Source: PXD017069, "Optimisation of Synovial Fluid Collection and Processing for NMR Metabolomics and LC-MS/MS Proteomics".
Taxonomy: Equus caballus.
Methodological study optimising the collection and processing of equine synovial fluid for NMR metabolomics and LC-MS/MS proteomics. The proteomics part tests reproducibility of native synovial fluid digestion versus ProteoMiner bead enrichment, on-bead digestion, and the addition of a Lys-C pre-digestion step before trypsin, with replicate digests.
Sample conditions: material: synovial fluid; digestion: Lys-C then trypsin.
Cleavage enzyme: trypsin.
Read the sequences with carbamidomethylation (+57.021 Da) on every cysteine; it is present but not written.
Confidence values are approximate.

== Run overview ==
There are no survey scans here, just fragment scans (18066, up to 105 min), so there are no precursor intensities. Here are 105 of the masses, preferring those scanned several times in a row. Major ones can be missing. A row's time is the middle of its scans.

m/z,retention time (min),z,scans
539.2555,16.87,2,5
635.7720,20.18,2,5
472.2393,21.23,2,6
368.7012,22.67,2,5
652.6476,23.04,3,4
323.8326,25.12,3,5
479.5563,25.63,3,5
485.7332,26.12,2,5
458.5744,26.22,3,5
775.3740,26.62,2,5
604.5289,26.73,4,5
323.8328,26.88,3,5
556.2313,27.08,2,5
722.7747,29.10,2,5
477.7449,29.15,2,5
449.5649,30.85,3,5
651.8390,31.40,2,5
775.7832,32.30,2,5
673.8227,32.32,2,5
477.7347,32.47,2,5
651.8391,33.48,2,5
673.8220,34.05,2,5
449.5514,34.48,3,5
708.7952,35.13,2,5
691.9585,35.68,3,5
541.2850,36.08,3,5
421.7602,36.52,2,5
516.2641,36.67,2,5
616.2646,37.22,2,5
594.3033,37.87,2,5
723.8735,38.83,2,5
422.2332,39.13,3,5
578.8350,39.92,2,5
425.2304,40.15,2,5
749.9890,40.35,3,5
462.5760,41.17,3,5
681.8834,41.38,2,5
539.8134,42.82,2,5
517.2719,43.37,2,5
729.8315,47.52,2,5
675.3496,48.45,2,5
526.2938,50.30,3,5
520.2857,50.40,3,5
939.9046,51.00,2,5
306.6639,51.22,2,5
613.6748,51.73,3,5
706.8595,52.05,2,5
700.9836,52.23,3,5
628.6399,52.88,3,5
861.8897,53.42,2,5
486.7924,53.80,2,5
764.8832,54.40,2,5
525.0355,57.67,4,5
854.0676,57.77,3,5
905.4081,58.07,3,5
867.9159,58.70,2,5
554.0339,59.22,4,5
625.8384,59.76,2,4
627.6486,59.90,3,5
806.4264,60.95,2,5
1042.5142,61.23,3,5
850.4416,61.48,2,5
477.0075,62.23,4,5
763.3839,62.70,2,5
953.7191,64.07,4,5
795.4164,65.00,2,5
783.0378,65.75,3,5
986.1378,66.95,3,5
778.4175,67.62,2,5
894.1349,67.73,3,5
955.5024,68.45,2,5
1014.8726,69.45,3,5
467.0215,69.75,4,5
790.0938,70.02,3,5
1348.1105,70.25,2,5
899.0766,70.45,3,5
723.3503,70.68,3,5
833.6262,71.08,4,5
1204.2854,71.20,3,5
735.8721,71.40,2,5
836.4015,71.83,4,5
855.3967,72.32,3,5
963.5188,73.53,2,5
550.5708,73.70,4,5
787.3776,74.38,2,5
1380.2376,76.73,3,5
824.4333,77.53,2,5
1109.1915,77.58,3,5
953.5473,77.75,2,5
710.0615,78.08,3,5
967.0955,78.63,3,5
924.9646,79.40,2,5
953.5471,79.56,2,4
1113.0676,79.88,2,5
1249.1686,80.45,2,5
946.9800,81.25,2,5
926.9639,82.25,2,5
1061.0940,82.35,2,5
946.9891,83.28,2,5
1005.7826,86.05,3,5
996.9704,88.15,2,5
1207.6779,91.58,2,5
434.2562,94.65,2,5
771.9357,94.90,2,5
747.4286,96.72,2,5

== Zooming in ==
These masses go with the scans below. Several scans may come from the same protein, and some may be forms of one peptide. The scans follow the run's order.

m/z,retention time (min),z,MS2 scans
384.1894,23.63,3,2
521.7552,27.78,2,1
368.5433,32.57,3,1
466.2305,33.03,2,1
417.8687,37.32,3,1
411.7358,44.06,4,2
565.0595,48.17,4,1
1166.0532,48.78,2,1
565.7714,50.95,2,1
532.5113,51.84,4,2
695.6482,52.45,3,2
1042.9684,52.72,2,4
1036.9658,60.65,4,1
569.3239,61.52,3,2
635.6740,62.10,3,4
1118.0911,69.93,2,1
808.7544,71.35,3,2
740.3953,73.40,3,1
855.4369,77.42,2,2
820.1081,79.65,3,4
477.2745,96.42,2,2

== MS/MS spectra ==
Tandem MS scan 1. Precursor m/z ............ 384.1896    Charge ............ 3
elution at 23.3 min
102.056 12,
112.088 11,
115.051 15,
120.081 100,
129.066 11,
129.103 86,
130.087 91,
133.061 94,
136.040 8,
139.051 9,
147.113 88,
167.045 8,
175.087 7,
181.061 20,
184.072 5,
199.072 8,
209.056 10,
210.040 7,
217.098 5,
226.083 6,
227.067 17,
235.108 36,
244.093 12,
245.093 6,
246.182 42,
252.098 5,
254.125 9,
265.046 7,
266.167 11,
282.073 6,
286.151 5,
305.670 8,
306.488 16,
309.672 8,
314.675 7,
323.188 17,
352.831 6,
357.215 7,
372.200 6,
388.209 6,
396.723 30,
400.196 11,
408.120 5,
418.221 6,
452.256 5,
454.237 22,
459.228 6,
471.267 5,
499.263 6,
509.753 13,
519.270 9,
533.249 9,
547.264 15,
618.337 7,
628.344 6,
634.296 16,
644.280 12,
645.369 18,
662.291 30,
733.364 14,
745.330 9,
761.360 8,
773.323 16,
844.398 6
ID: DQDFNREVK
Certainty: very strong
Other possibilities: none
Source protein: Prothrombin (F2, F7BFJ1)
What each peak is: 102.056 is imm. E, 112.088 is imm. R-NH3, 120.081 is imm. F, 129.103 is y1-H2O, 130.087 is y1-NH3, 147.113 is y1, 226.083 is b2-H2O, 227.067 is b2-NH3, 244.093 is b2, 246.182 is y2, 266.167 is y4++, 286.151 is internal RE, 314.675 is y5-NH3++, 323.188 is y5++, 357.215 is y3-H2O, 388.209 is y6-NH3++, 396.723 is y6++, 400.196 is internal NRE, 418.221 is internal FNR, 454.237 is y7++, 499.263 is internal NREV, 509.753 is y8-NH3++, 533.249 is internal DFNR, 547.264 is internal FNRE, 628.344 is y5-NH3, 645.369 is y5

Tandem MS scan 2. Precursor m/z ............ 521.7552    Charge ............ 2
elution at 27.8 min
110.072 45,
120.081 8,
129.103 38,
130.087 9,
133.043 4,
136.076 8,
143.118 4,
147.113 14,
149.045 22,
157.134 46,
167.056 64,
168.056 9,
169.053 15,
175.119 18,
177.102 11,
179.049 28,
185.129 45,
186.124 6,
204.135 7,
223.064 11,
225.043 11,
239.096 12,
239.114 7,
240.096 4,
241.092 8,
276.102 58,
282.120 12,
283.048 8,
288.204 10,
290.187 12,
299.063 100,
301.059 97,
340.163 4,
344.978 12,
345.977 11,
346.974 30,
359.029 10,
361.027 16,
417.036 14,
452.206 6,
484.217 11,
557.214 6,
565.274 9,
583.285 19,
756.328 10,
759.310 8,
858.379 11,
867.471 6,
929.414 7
ID: LAVTTHGSPC
Certainty: very strong
Other possibilities: none
Source protein: Prothrombin (F2, F7BFJ1)
What each peak is: 110.072 is imm. H, 133.043 is imm. C(cam), 157.134 is a2, 179.049 is y1, 185.129 is b2, 276.102 is y2, 282.120 is internal HGS, 340.163 is internal TTH, 557.214 is y5, 759.310 is y7, 858.379 is y8, 929.414 is y9

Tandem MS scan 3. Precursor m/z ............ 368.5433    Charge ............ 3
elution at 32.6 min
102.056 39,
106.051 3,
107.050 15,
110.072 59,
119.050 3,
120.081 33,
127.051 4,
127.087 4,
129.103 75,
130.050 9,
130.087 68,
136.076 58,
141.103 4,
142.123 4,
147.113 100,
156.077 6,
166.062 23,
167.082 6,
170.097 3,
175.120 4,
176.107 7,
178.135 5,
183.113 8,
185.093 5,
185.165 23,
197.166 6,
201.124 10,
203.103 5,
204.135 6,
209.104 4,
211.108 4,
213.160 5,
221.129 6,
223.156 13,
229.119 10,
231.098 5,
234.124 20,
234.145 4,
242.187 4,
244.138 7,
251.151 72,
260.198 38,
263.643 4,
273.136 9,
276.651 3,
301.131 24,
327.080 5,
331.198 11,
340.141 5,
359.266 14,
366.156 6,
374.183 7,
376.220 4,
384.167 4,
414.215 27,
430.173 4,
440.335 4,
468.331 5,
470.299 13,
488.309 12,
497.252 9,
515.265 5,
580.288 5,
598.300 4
ID: LHYTTEVIK
Certainty: very strong
Other possibilities: none
Source protein: Complement C1r subcomponent (C1R, F6Z5L1)
What each peak is: 102.056 is imm. E, 110.072 is imm. H, 129.103 is y1-H2O, 130.087 is y1-NH3, 136.076 is imm. Y, 147.113 is y1, 185.093 is internal TT-H2O, 185.165 is internal VI-CO, 201.124 is internal EV-CO, 203.103 is internal TT, 211.108 is internal EV-H2O, 213.160 is internal VI, 223.156 is a2, 229.119 is internal EV, 231.098 is internal TE, 242.187 is y2-H2O, 251.151 is b2, 260.198 is y2, 273.136 is internal HY-CO, 301.131 is internal HY, 359.266 is y3, 414.215 is b3, 470.299 is y4-H2O, 488.309 is y4, 497.252 is b4-H2O, 515.265 is b4, 598.300 is b5-H2O

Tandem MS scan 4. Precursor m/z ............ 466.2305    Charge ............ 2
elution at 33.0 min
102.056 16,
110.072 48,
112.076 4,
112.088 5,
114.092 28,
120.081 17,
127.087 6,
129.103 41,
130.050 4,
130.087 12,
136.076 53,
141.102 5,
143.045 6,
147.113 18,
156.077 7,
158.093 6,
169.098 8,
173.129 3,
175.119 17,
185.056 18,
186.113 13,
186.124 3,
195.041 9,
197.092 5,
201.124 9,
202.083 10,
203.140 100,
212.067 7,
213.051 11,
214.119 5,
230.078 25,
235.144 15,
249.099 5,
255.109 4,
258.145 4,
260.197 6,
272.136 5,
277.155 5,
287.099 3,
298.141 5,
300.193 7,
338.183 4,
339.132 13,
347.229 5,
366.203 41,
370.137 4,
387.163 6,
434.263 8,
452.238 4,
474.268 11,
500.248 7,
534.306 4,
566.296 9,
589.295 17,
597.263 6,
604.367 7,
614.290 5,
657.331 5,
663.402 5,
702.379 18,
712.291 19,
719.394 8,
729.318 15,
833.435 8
ID: DNLDRDIA
Certainty: very strong
Other possibilities: none
Source protein: Prothrombin (F2, F7BFJ1)
What each peak is: 112.088 is imm. R-NH3, 202.083 is a2, 203.140 is y2, 212.067 is b2-H2O, 213.051 is b2-NH3, 230.078 is b2, 387.163 is internal DRD, 474.268 is y4, 500.248 is internal LDRD, 589.295 is y5, 597.263 is b5-NH3, 614.290 is b5, 702.379 is y6, 712.291 is b6-NH3, 729.318 is b6

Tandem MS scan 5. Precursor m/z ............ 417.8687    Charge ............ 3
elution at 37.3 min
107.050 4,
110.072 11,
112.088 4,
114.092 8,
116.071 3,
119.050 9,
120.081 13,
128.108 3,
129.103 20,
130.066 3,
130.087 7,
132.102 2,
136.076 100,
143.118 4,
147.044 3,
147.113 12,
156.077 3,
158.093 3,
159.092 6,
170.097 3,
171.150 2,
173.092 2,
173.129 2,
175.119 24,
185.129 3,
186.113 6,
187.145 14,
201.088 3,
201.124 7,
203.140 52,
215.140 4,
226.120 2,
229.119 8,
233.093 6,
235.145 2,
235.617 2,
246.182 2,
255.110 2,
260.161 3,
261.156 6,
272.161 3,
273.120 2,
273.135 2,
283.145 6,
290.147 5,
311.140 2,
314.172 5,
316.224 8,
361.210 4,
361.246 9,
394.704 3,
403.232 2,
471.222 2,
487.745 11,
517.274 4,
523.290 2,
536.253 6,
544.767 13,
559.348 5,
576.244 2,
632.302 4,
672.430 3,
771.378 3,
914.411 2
ID: YNWRDNLDR
Certainty: very strong
Other possibilities: none
Source protein: Prothrombin (F2, F7BFJ1)
What each peak is: 112.088 is imm. R-NH3, 136.076 is imm. Y, 158.093 is y1-NH3, 159.092 is imm. W, 175.119 is y1, 273.120 is y2-NH3, 290.147 is y2, 394.704 is y6++, 403.232 is y3, 487.745 is y7++, 517.274 is y4, 536.253 is y8-NH3++, 544.767 is y8++, 632.302 is y5, 771.378 is y6-NH3

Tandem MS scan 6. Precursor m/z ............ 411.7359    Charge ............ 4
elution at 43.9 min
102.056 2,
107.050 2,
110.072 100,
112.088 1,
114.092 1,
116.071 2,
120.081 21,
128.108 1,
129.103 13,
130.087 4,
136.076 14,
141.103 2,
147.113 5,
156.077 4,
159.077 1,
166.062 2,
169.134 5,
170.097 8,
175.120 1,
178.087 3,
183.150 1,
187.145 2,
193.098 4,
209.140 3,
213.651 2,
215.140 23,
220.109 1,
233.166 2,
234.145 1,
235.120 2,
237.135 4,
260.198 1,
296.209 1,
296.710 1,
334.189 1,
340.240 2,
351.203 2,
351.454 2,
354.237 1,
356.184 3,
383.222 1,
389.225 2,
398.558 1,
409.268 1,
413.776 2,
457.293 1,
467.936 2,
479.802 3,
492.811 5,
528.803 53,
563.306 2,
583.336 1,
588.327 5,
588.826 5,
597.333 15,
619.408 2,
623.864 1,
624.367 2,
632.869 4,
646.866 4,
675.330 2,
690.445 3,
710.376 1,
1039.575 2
ID: LRRPIAFSDHVHPV
Certainty: very strong
Other possibilities: none
Source protein: Prothrombin (F2, F7BFJ1)
What each peak is: 110.072 is imm. H, 112.088 is imm. R-NH3, 120.081 is imm. F, 175.120 is b4+++, 209.140 is internal HV-CO, 213.651 is b3++, 215.140 is y2, 235.120 is y6+++, 237.135 is internal HV, 334.189 is y3-H2O, 354.237 is b6++, 398.558 is b10+++, 409.268 is b3-NH3, 528.803 is b9++, 588.327 is y5, 597.333 is b10++, 619.408 is b5-NH3, 646.866 is b11++, 690.445 is b6-NH3, 1039.575 is b9-NH3

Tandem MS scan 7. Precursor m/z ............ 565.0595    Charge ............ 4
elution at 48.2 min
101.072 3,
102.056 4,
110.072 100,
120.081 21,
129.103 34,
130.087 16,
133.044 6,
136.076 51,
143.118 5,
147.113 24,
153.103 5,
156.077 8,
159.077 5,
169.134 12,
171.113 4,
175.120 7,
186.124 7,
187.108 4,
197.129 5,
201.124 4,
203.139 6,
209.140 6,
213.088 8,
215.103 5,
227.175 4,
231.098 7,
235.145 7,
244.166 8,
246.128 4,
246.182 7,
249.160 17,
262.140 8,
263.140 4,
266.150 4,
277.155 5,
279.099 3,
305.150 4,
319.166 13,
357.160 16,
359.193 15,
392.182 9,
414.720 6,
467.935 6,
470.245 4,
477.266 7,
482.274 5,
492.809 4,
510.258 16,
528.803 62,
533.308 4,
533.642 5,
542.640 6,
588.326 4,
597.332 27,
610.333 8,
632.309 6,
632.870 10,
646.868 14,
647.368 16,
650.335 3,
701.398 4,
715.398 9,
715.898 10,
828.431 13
Against scan 6, this peptide measures about 613.29 Da heavier. Recurring here: that scan's b4+++, b9++, b10++ and b11++. Shifted by that mass: scan 6's y2 to 828.431 (y7 here).
ID: LRRPIAFSDHVHPVCLPDK
Certainty: very strong
Other possibilities: none
Source protein: Prothrombin (F2, F7BFJ1)
What each peak is: 110.072 is imm. H, 120.081 is imm. F, 129.103 is y1-H2O, 130.087 is y1-NH3, 133.044 is imm. C(cam), 147.113 is y1, 169.134 is internal PV-CO, 175.120 is b4+++, 197.129 is internal PV, 213.088 is internal PD, 262.140 is y2, 357.160 is internal PVC, 359.193 is y3, 414.720 is y7++, 470.245 is internal PVCL, 477.266 is b12+++, 528.803 is b9++, 542.640 is b14+++, 588.326 is b10-H2O++, 597.332 is b10++, 632.309 is y5, 646.868 is b11++, 647.368 is b11++ isotope, 715.398 is b12++, 715.898 is b12++ isotope, 828.431 is y7

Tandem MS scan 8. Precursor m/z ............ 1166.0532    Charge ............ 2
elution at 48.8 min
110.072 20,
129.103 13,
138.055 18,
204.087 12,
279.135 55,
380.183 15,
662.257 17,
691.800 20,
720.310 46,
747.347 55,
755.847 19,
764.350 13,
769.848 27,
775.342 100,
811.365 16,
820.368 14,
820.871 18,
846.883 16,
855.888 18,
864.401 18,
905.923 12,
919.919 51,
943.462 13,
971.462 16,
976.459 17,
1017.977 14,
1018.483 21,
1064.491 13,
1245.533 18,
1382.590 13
ID: REECSIPVCGGHGVTAQLTPY
Certainty: very strong
Other possibilities: none
Source protein: Prothrombin (F2, F7BFJ1)
What each peak is: 110.072 is imm. H, 279.135 is y2, 380.183 is y3, 662.257 is b5, 691.800 is b12++, 720.310 is b13++, 747.347 is a6, 769.848 is b14++, 775.342 is b6, 811.365 is b15-H2O++, 820.368 is b15++, 820.871 is b15++ isotope, 846.883 is b16-H2O++, 855.888 is b16++, 919.919 is b17++, 943.462 is a8, 971.462 is b8, 976.459 is b18++, 1017.977 is b19-H2O++, 1018.483 is b19-H2O++ isotope, 1245.533 is b11, 1382.590 is b12

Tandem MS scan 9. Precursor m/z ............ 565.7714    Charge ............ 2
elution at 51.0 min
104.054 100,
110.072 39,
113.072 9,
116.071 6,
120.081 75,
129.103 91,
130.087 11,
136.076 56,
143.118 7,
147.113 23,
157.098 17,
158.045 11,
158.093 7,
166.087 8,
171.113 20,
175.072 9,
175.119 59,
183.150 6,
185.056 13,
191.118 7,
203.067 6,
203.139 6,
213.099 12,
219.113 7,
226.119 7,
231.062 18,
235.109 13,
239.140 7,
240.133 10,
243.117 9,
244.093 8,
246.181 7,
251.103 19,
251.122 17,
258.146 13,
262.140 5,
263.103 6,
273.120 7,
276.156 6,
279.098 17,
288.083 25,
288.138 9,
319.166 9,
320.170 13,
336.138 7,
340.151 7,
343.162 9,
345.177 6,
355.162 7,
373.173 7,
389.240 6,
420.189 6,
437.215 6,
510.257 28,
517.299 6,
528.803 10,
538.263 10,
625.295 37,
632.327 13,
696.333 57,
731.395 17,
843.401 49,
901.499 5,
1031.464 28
ID: VGMFASTFDR
Certainty: very strong
Other possibilities: none
Source protein: Serpin family A member 10 (SERPINA10, A0A5F5Q4D2)
What each peak is: 104.054 is imm. M, 120.081 is imm. F, 129.103 is a2, 157.098 is b2, 158.093 is y1-NH3, 175.119 is y1, 191.118 is internal FA-CO, 219.113 is internal FA, 235.109 is internal FD-CO, 263.103 is internal FD, 273.120 is y2-NH3, 288.138 is b3, 336.138 is internal GMF, 420.189 is y3-NH3, 437.215 is y3, 538.263 is y4, 625.295 is y5, 696.333 is y6, 843.401 is y7, 1031.464 is y9

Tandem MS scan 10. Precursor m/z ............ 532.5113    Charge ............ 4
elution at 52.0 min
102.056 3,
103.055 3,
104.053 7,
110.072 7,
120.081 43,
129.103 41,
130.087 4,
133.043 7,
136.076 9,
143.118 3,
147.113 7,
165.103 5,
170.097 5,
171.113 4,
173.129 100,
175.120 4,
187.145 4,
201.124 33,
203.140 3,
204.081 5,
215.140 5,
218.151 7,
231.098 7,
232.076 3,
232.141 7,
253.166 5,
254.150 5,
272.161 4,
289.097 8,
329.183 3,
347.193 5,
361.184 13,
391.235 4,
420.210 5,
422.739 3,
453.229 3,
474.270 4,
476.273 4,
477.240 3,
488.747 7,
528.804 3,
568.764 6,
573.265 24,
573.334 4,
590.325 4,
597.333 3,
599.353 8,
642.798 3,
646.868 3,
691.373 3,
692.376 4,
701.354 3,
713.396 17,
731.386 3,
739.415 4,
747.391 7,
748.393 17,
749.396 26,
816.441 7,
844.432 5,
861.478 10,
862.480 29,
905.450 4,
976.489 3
ID: IRITDNMFCAGFKPDEGR
Certainty: very strong
Other possibilities: none
Source protein: Prothrombin (F2, F7BFJ1)
What each peak is: 102.056 is imm. E, 104.053 is imm. M, 120.081 is imm. F, 133.043 is imm. C(cam), 175.120 is y1, 232.141 is y2, 253.166 is b2-NH3, 289.097 is internal CAG, 361.184 is y3, 453.229 is y8++, 488.747 is y9++, 568.764 is y10++, 573.265 is y5, 599.353 is b5, 701.354 is y6, 713.396 is b6, 816.441 is a7, 844.432 is b7, 905.450 is y8, 976.489 is y9

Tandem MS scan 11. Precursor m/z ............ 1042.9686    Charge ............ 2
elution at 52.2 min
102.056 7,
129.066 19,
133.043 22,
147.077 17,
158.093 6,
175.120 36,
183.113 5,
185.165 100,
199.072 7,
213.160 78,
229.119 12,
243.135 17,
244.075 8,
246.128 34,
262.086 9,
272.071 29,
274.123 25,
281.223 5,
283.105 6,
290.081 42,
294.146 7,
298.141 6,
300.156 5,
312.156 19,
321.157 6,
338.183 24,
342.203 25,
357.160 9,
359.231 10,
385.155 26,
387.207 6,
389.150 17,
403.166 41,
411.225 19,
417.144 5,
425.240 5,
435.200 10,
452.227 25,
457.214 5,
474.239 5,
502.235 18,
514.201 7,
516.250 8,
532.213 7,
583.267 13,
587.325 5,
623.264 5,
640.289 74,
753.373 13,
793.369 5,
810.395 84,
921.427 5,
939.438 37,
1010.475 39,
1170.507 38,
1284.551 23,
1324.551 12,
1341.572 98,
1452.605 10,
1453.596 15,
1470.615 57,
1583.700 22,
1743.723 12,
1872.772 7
ID: LVECLEGNCAEGLGMNYR
Certainty: very strong
Other possibilities: none
Source protein: Prothrombin (F2, F7BFJ1)
What each peak is: 102.056 is imm. E, 133.043 is imm. C(cam), 158.093 is y1-NH3, 175.120 is y1, 185.165 is a2, 213.160 is b2, 229.119 is internal VE, 243.135 is internal LE, 246.128 is internal CL-CO, 262.086 is internal EC-CO, 272.071 is internal EC-H2O, 274.123 is internal CL, 290.081 is internal EC, 300.156 is internal LEG, 321.157 is y2-NH3, 338.183 is y2, 342.203 is b3, 385.155 is internal ECL-H2O, 389.150 is internal VEC, 403.166 is internal ECL, 435.200 is y3-NH3, 452.227 is y3, 474.239 is a4, 502.235 is b4, 532.213 is internal ECLE, 583.267 is y4, 623.264 is y5-NH3, 640.289 is y5, 753.373 is y6, 793.369 is y7-NH3, 810.395 is y7, 921.427 is y8-H2O, 939.438 is y8, 1010.475 is y9, 1170.507 is y10, 1284.551 is y11, 1324.551 is y12-NH3, 1341.572 is y12, 1452.605 is y13-H2O, 1453.596 is y13-NH3, 1470.615 is y13, 1583.700 is y14, 1743.723 is y15, 1872.772 is y16

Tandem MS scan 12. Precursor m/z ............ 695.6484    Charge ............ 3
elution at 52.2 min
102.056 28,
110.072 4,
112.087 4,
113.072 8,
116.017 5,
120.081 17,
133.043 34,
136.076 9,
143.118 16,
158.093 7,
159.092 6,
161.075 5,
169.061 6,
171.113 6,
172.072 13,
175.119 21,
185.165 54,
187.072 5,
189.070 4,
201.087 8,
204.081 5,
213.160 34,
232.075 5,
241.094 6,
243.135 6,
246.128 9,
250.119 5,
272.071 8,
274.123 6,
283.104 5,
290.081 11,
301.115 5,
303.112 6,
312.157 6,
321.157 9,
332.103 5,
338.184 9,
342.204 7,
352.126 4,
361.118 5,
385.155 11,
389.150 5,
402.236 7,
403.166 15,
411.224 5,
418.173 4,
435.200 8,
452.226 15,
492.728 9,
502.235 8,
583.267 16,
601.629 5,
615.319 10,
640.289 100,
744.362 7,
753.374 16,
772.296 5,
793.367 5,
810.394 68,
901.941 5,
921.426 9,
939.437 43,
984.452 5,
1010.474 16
The same neutral mass as scan 11, at another charge and at about the same time. Shared peaks include that scan's y2, y3, y4, y5, y6, y7, y8 and y9.
ID: LVECLEGNCAEGLGMNYR
Certainty: very strong
Other possibilities: none
Source protein: Prothrombin (F2, F7BFJ1)
What each peak is: 102.056 is imm. E, 112.087 is imm. R-NH3, 133.043 is imm. C(cam), 136.076 is imm. Y, 143.118 is internal GL-CO, 158.093 is y1-NH3, 161.075 is internal GM-CO, 169.061 is internal EG-H2O, 171.113 is internal GL, 172.072 is internal GN, 175.119 is y1, 185.165 is a2, 187.072 is internal EG, 189.070 is internal GM, 201.087 is internal AE, 204.081 is internal CA-CO, 213.160 is b2, 232.075 is internal CA, 243.135 is internal LE, 246.128 is internal CL-CO, 272.071 is internal EC-H2O, 274.123 is internal CL, 283.104 is internal EGN-H2O, 290.081 is internal EC, 301.115 is internal EGN, 303.112 is internal GMN, 321.157 is y2-NH3, 332.103 is internal GNC, 338.184 is y2, 342.204 is b3, 361.118 is internal CAE, 385.155 is internal ECL-H2O, 389.150 is internal VEC, 403.166 is internal ECL, 435.200 is y3-NH3, 452.226 is y3, 502.235 is b4, 583.267 is y4, 615.319 is b5, 640.289 is y5, 744.362 is b6, 753.374 is y6, 793.367 is y7-NH3, 810.394 is y7, 921.426 is y8-H2O, 939.437 is y8, 1010.474 is y9

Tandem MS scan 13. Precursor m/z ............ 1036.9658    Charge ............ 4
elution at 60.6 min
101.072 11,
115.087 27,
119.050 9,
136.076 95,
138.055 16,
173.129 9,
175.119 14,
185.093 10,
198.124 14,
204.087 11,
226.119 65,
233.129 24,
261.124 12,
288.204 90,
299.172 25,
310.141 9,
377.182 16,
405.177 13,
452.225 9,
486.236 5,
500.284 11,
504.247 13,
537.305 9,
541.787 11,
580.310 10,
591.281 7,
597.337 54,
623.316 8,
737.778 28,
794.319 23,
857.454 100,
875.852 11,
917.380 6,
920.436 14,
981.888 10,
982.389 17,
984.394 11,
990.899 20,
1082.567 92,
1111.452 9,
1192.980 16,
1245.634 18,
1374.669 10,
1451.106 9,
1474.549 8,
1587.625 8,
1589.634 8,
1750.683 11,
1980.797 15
ID: DRHSCQAECSNELYTEPSGYVSSLEYPQPYPPDLR
Certainty: strong
Other possibilities: none
Source protein: Complement C1r subcomponent (C1R, F6Z5L1)
What each peak is: 101.072 is imm. Q, 136.076 is imm. Y, 175.119 is y1, 185.093 is internal PS, 198.124 is internal PQ-CO, 226.119 is internal PQ, 233.129 is internal YP-CO, 261.124 is internal YP, 288.204 is y2, 299.172 is y5++, 310.141 is internal PPD, 405.177 is internal PSGY, 486.236 is internal YPQP, 500.284 is y4, 504.247 is internal PSGYV, 541.787 is y9++, 580.310 is y5-NH3, 591.281 is internal PSGYVS, 597.337 is y5, 623.316 is y10++, 737.778 is b12++, 794.319 is b13++, 857.454 is y7, 875.852 is b14++, 981.888 is b16-H2O++, 982.389 is b16-NH3++, 984.394 is b8, 990.899 is b16++, 1082.567 is y9, 1111.452 is b19++, 1192.980 is b20++, 1245.634 is y10, 1374.669 is y11, 1474.549 is b12, 1587.625 is b13, 1750.683 is b14, 1980.797 is b16

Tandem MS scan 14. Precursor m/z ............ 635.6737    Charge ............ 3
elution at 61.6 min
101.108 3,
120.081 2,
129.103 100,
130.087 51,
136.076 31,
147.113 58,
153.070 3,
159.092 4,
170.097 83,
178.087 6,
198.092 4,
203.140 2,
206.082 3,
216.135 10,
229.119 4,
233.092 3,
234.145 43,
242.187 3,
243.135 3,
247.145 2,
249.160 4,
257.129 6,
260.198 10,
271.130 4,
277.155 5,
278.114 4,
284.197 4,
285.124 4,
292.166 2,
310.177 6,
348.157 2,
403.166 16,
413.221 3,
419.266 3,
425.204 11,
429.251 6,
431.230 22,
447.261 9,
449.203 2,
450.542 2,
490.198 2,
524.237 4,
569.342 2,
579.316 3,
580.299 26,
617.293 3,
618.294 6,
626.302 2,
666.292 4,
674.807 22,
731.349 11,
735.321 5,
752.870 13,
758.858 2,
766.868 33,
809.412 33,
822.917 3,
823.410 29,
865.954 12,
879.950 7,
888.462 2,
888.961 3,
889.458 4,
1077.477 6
ID: YNWRDNLDRDIALLK
Certainty: very strong
Other possibilities: none
Source protein: Prothrombin (F2, F7BFJ1)
What each peak is: 101.108 is imm. K, 129.103 is y1-H2O, 130.087 is y1-NH3, 136.076 is imm. Y, 147.113 is y1, 159.092 is imm. W, 242.187 is y2-H2O, 260.198 is y2, 278.114 is b2, 617.293 is b9++, 666.292 is b10-NH3++, 674.807 is b10++, 731.349 is b11++, 735.321 is b5, 766.868 is b12++, 823.410 is b13++, 879.950 is b14++, 1077.477 is b8

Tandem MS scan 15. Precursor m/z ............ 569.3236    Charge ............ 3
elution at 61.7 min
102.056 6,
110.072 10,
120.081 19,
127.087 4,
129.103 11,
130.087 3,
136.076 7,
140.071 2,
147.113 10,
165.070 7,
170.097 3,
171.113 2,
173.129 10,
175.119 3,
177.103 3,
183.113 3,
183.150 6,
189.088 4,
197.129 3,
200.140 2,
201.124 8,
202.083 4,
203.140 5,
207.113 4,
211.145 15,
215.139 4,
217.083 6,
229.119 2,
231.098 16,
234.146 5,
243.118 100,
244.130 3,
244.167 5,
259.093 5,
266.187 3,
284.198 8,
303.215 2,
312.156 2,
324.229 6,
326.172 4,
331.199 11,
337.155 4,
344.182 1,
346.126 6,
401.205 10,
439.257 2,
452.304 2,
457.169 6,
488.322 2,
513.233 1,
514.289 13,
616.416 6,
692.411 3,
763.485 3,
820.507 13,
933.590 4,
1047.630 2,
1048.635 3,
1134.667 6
ID: LSEEISNLGFSLLRK
Certainty: very strong
Other possibilities: none
Source protein: Serpin family A member 10 (SERPINA10, A0A5F5Q4D2)
What each peak is: 102.056 is imm. E, 120.081 is imm. F, 129.103 is y1-H2O, 130.087 is y1-NH3, 147.113 is y1, 173.129 is a2, 183.113 is b2-H2O, 200.140 is y3-NH3++, 201.124 is b2, 303.215 is y2, 312.156 is b3-H2O, 346.126 is internal SEE, 616.416 is y5, 763.485 is y6, 820.507 is y7, 933.590 is y8, 1047.630 is y9, 1048.635 is y9 isotope, 1134.667 is y10

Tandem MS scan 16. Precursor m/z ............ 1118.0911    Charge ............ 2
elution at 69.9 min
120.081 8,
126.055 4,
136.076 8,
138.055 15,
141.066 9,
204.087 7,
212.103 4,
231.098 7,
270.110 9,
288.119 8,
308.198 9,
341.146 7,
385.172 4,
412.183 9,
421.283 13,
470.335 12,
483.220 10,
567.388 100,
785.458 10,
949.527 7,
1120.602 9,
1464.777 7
ID: GTEAAAGTLTEITAYSMPPIIK
Certainty: weak
Other possibilities: none
Source protein: Serpin family A member 10 (SERPINA10, A0A5F5Q4D2), if the peptide is right
What each peak is: 136.076 is imm. Y, 141.066 is b2-H2O, 231.098 is internal TE, 270.110 is b3-H2O, 288.119 is b3, 308.198 is internal PPI, 341.146 is b4-H2O, 412.183 is b5-H2O, 421.283 is internal PPII, 470.335 is y4, 483.220 is b6-H2O, 567.388 is y5, 785.458 is y7, 1120.602 is y10

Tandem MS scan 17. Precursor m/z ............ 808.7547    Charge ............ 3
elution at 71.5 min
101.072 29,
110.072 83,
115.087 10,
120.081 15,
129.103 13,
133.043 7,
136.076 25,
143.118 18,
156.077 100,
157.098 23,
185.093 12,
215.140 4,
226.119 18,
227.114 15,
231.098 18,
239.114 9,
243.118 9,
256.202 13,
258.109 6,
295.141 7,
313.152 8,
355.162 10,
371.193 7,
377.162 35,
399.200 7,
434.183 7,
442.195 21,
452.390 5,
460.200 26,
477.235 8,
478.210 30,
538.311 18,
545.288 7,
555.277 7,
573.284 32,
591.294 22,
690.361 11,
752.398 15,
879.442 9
ID: SPQELLCGASLISDRWVLTAAH
Certainty: strong
Other possibilities: none
Source protein: Prothrombin (F2, F7BFJ1)
What each peak is: 101.072 is imm. Q, 110.072 is imm. H, 133.043 is imm. C(cam), 156.077 is y1, 157.098 is a2, 185.093 is b2, 227.114 is y2, 295.141 is b3-H2O, 313.152 is b3, 355.162 is internal PQE, 371.193 is internal QEL, 399.200 is y4, 442.195 is b4, 555.277 is b5

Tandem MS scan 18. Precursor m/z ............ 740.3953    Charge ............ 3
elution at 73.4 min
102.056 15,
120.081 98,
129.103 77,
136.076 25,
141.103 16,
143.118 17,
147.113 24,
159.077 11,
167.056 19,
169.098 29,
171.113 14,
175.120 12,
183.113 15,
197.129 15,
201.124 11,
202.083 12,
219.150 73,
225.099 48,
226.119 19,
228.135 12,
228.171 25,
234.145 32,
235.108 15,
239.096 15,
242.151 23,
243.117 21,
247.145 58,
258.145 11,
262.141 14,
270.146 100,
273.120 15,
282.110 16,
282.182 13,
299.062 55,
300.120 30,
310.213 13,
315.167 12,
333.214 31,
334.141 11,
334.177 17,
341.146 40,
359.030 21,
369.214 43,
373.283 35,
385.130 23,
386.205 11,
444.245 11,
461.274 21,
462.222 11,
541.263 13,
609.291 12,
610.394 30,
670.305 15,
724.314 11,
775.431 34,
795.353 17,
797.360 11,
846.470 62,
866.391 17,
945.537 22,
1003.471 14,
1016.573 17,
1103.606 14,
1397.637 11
ID: VFSPGADLSELSAVASNLQVSK
Certainty: very strong
Other possibilities: none
Source protein: Serpin family A member 10 (SERPINA10, A0A5F5Q4D2)
What each peak is: 102.056 is imm. E, 120.081 is imm. F, 129.103 is y1-H2O, 147.113 is y1, 219.150 is a2, 226.119 is internal PGA, 234.145 is y2, 242.151 is internal AVA, 247.145 is b2, 258.145 is internal SAV, 273.120 is internal ASN, 315.167 is internal SNL, 333.214 is y3, 334.177 is b3, 341.146 is internal PGAD, 386.205 is internal ASNL, 444.245 is y4-NH3, 461.274 is y4, 541.263 is internal PGADLS, 775.431 is y7, 846.470 is y8, 945.537 is y9, 1003.471 is b10, 1016.573 is y10, 1103.606 is y11

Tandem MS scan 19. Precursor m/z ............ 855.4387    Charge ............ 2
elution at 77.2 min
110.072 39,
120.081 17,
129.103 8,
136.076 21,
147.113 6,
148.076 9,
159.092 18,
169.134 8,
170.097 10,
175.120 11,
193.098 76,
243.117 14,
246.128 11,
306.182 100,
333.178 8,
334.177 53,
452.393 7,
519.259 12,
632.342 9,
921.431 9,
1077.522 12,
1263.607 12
ID: no reliable match

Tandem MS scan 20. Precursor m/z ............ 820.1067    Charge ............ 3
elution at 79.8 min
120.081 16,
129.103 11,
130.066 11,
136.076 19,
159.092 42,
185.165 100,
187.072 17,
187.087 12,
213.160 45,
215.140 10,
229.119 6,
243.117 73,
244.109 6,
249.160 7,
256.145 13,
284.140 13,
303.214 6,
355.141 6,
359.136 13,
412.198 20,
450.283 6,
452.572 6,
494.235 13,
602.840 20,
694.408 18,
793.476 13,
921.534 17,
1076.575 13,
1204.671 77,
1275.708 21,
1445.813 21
ID: IVEGWDAELGLAPWQVMIFRK
Certainty: strong
Other possibilities: none
Source protein: Prothrombin (F2, F7BFJ1)
What each peak is: 120.081 is imm. F, 129.103 is y1-H2O, 159.092 is imm. W, 185.165 is a2, 187.072 is internal EG, 213.160 is b2, 229.119 is internal VE, 244.109 is internal GW, 256.145 is internal PW-CO, 284.140 is internal PW, 303.214 is y2, 359.136 is internal GWD, 412.198 is internal PWQ, 450.283 is y3, 602.840 is y9++, 694.408 is y5, 793.476 is y6, 921.534 is y7, 1204.671 is y9, 1275.708 is y10, 1445.813 is y12

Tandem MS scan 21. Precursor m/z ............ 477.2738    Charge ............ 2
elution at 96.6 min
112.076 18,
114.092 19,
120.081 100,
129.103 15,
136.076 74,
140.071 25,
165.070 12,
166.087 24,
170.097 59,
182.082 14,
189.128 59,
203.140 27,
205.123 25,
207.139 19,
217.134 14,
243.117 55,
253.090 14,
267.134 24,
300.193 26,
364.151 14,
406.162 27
ID: none found

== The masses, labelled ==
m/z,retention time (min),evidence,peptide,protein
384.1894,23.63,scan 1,DQDFNREVK,Prothrombin (F7BFJ1)
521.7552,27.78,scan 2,LAVTTHGSPC,Prothrombin (F7BFJ1)
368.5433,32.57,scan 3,LHYTTEVIK,C1R
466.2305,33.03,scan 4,DNLDRDIA,Prothrombin (F7BFJ1)
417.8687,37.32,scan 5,YNWRDNLDR,Prothrombin (F7BFJ1)
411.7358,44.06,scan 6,LRRPIAFSDHVHPV,Prothrombin (F7BFJ1)
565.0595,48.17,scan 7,LRRPIAFSDHVHPVCLPDK,Prothrombin (F7BFJ1)
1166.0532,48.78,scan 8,REECSIPVCGGHGVTAQLTPY,Prothrombin (F7BFJ1)
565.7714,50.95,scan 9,VGMFASTFDR,SERPINA10
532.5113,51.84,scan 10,IRITDNMFCAGFKPDEGR,Prothrombin (F7BFJ1)
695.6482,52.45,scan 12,LVECLEGNCAEGLGMNYR,Prothrombin (F7BFJ1)
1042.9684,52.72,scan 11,LVECLEGNCAEGLGMNYR,Prothrombin (F7BFJ1)
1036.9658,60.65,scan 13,DRHSCQAECSNELYTEPSGYVSSLEYPQPYPPDLR,C1R
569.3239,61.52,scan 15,LSEEISNLGFSLLRK,SERPINA10
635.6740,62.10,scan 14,YNWRDNLDRDIALLK,Prothrombin (F7BFJ1)
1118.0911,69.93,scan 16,GTEAAAGTLTEITAYSMPPIIK (uncertain),"SERPINA10, if the peptide is right"
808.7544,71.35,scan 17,SPQELLCGASLISDRWVLTAAH,Prothrombin (F7BFJ1)
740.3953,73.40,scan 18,VFSPGADLSELSAVASNLQVSK,SERPINA10
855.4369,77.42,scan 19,not assigned,-
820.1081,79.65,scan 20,IVEGWDAELGLAPWQVMIFRK,Prothrombin (F7BFJ1)
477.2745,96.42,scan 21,not assigned,-

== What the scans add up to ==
- Scans 1, 2, 4, 5, 6, 7, 8, 10, 11, 12, 14, 17 and 20: 12 peptides of Prothrombin (F2, F7BFJ1). These scans cover residues 101-118, 179-199, 225-234, 248-256, 364-406, 453-486 and 542-559 of its 622 residues.
- Scans 3 and 13: 2 peptides of Complement C1r subcomponent (C1R, F6Z5L1). These scans cover residues 186-220 and 301-309 of its 706 residues.
- Scans 9, 15 and 18: 3 peptides of Serpin family A member 10 (SERPINA10, A0A5F5Q4D2). These scans cover residues 107-121, 304-313 and 392-413 of its 476 residues. Scan 16 may belong here too.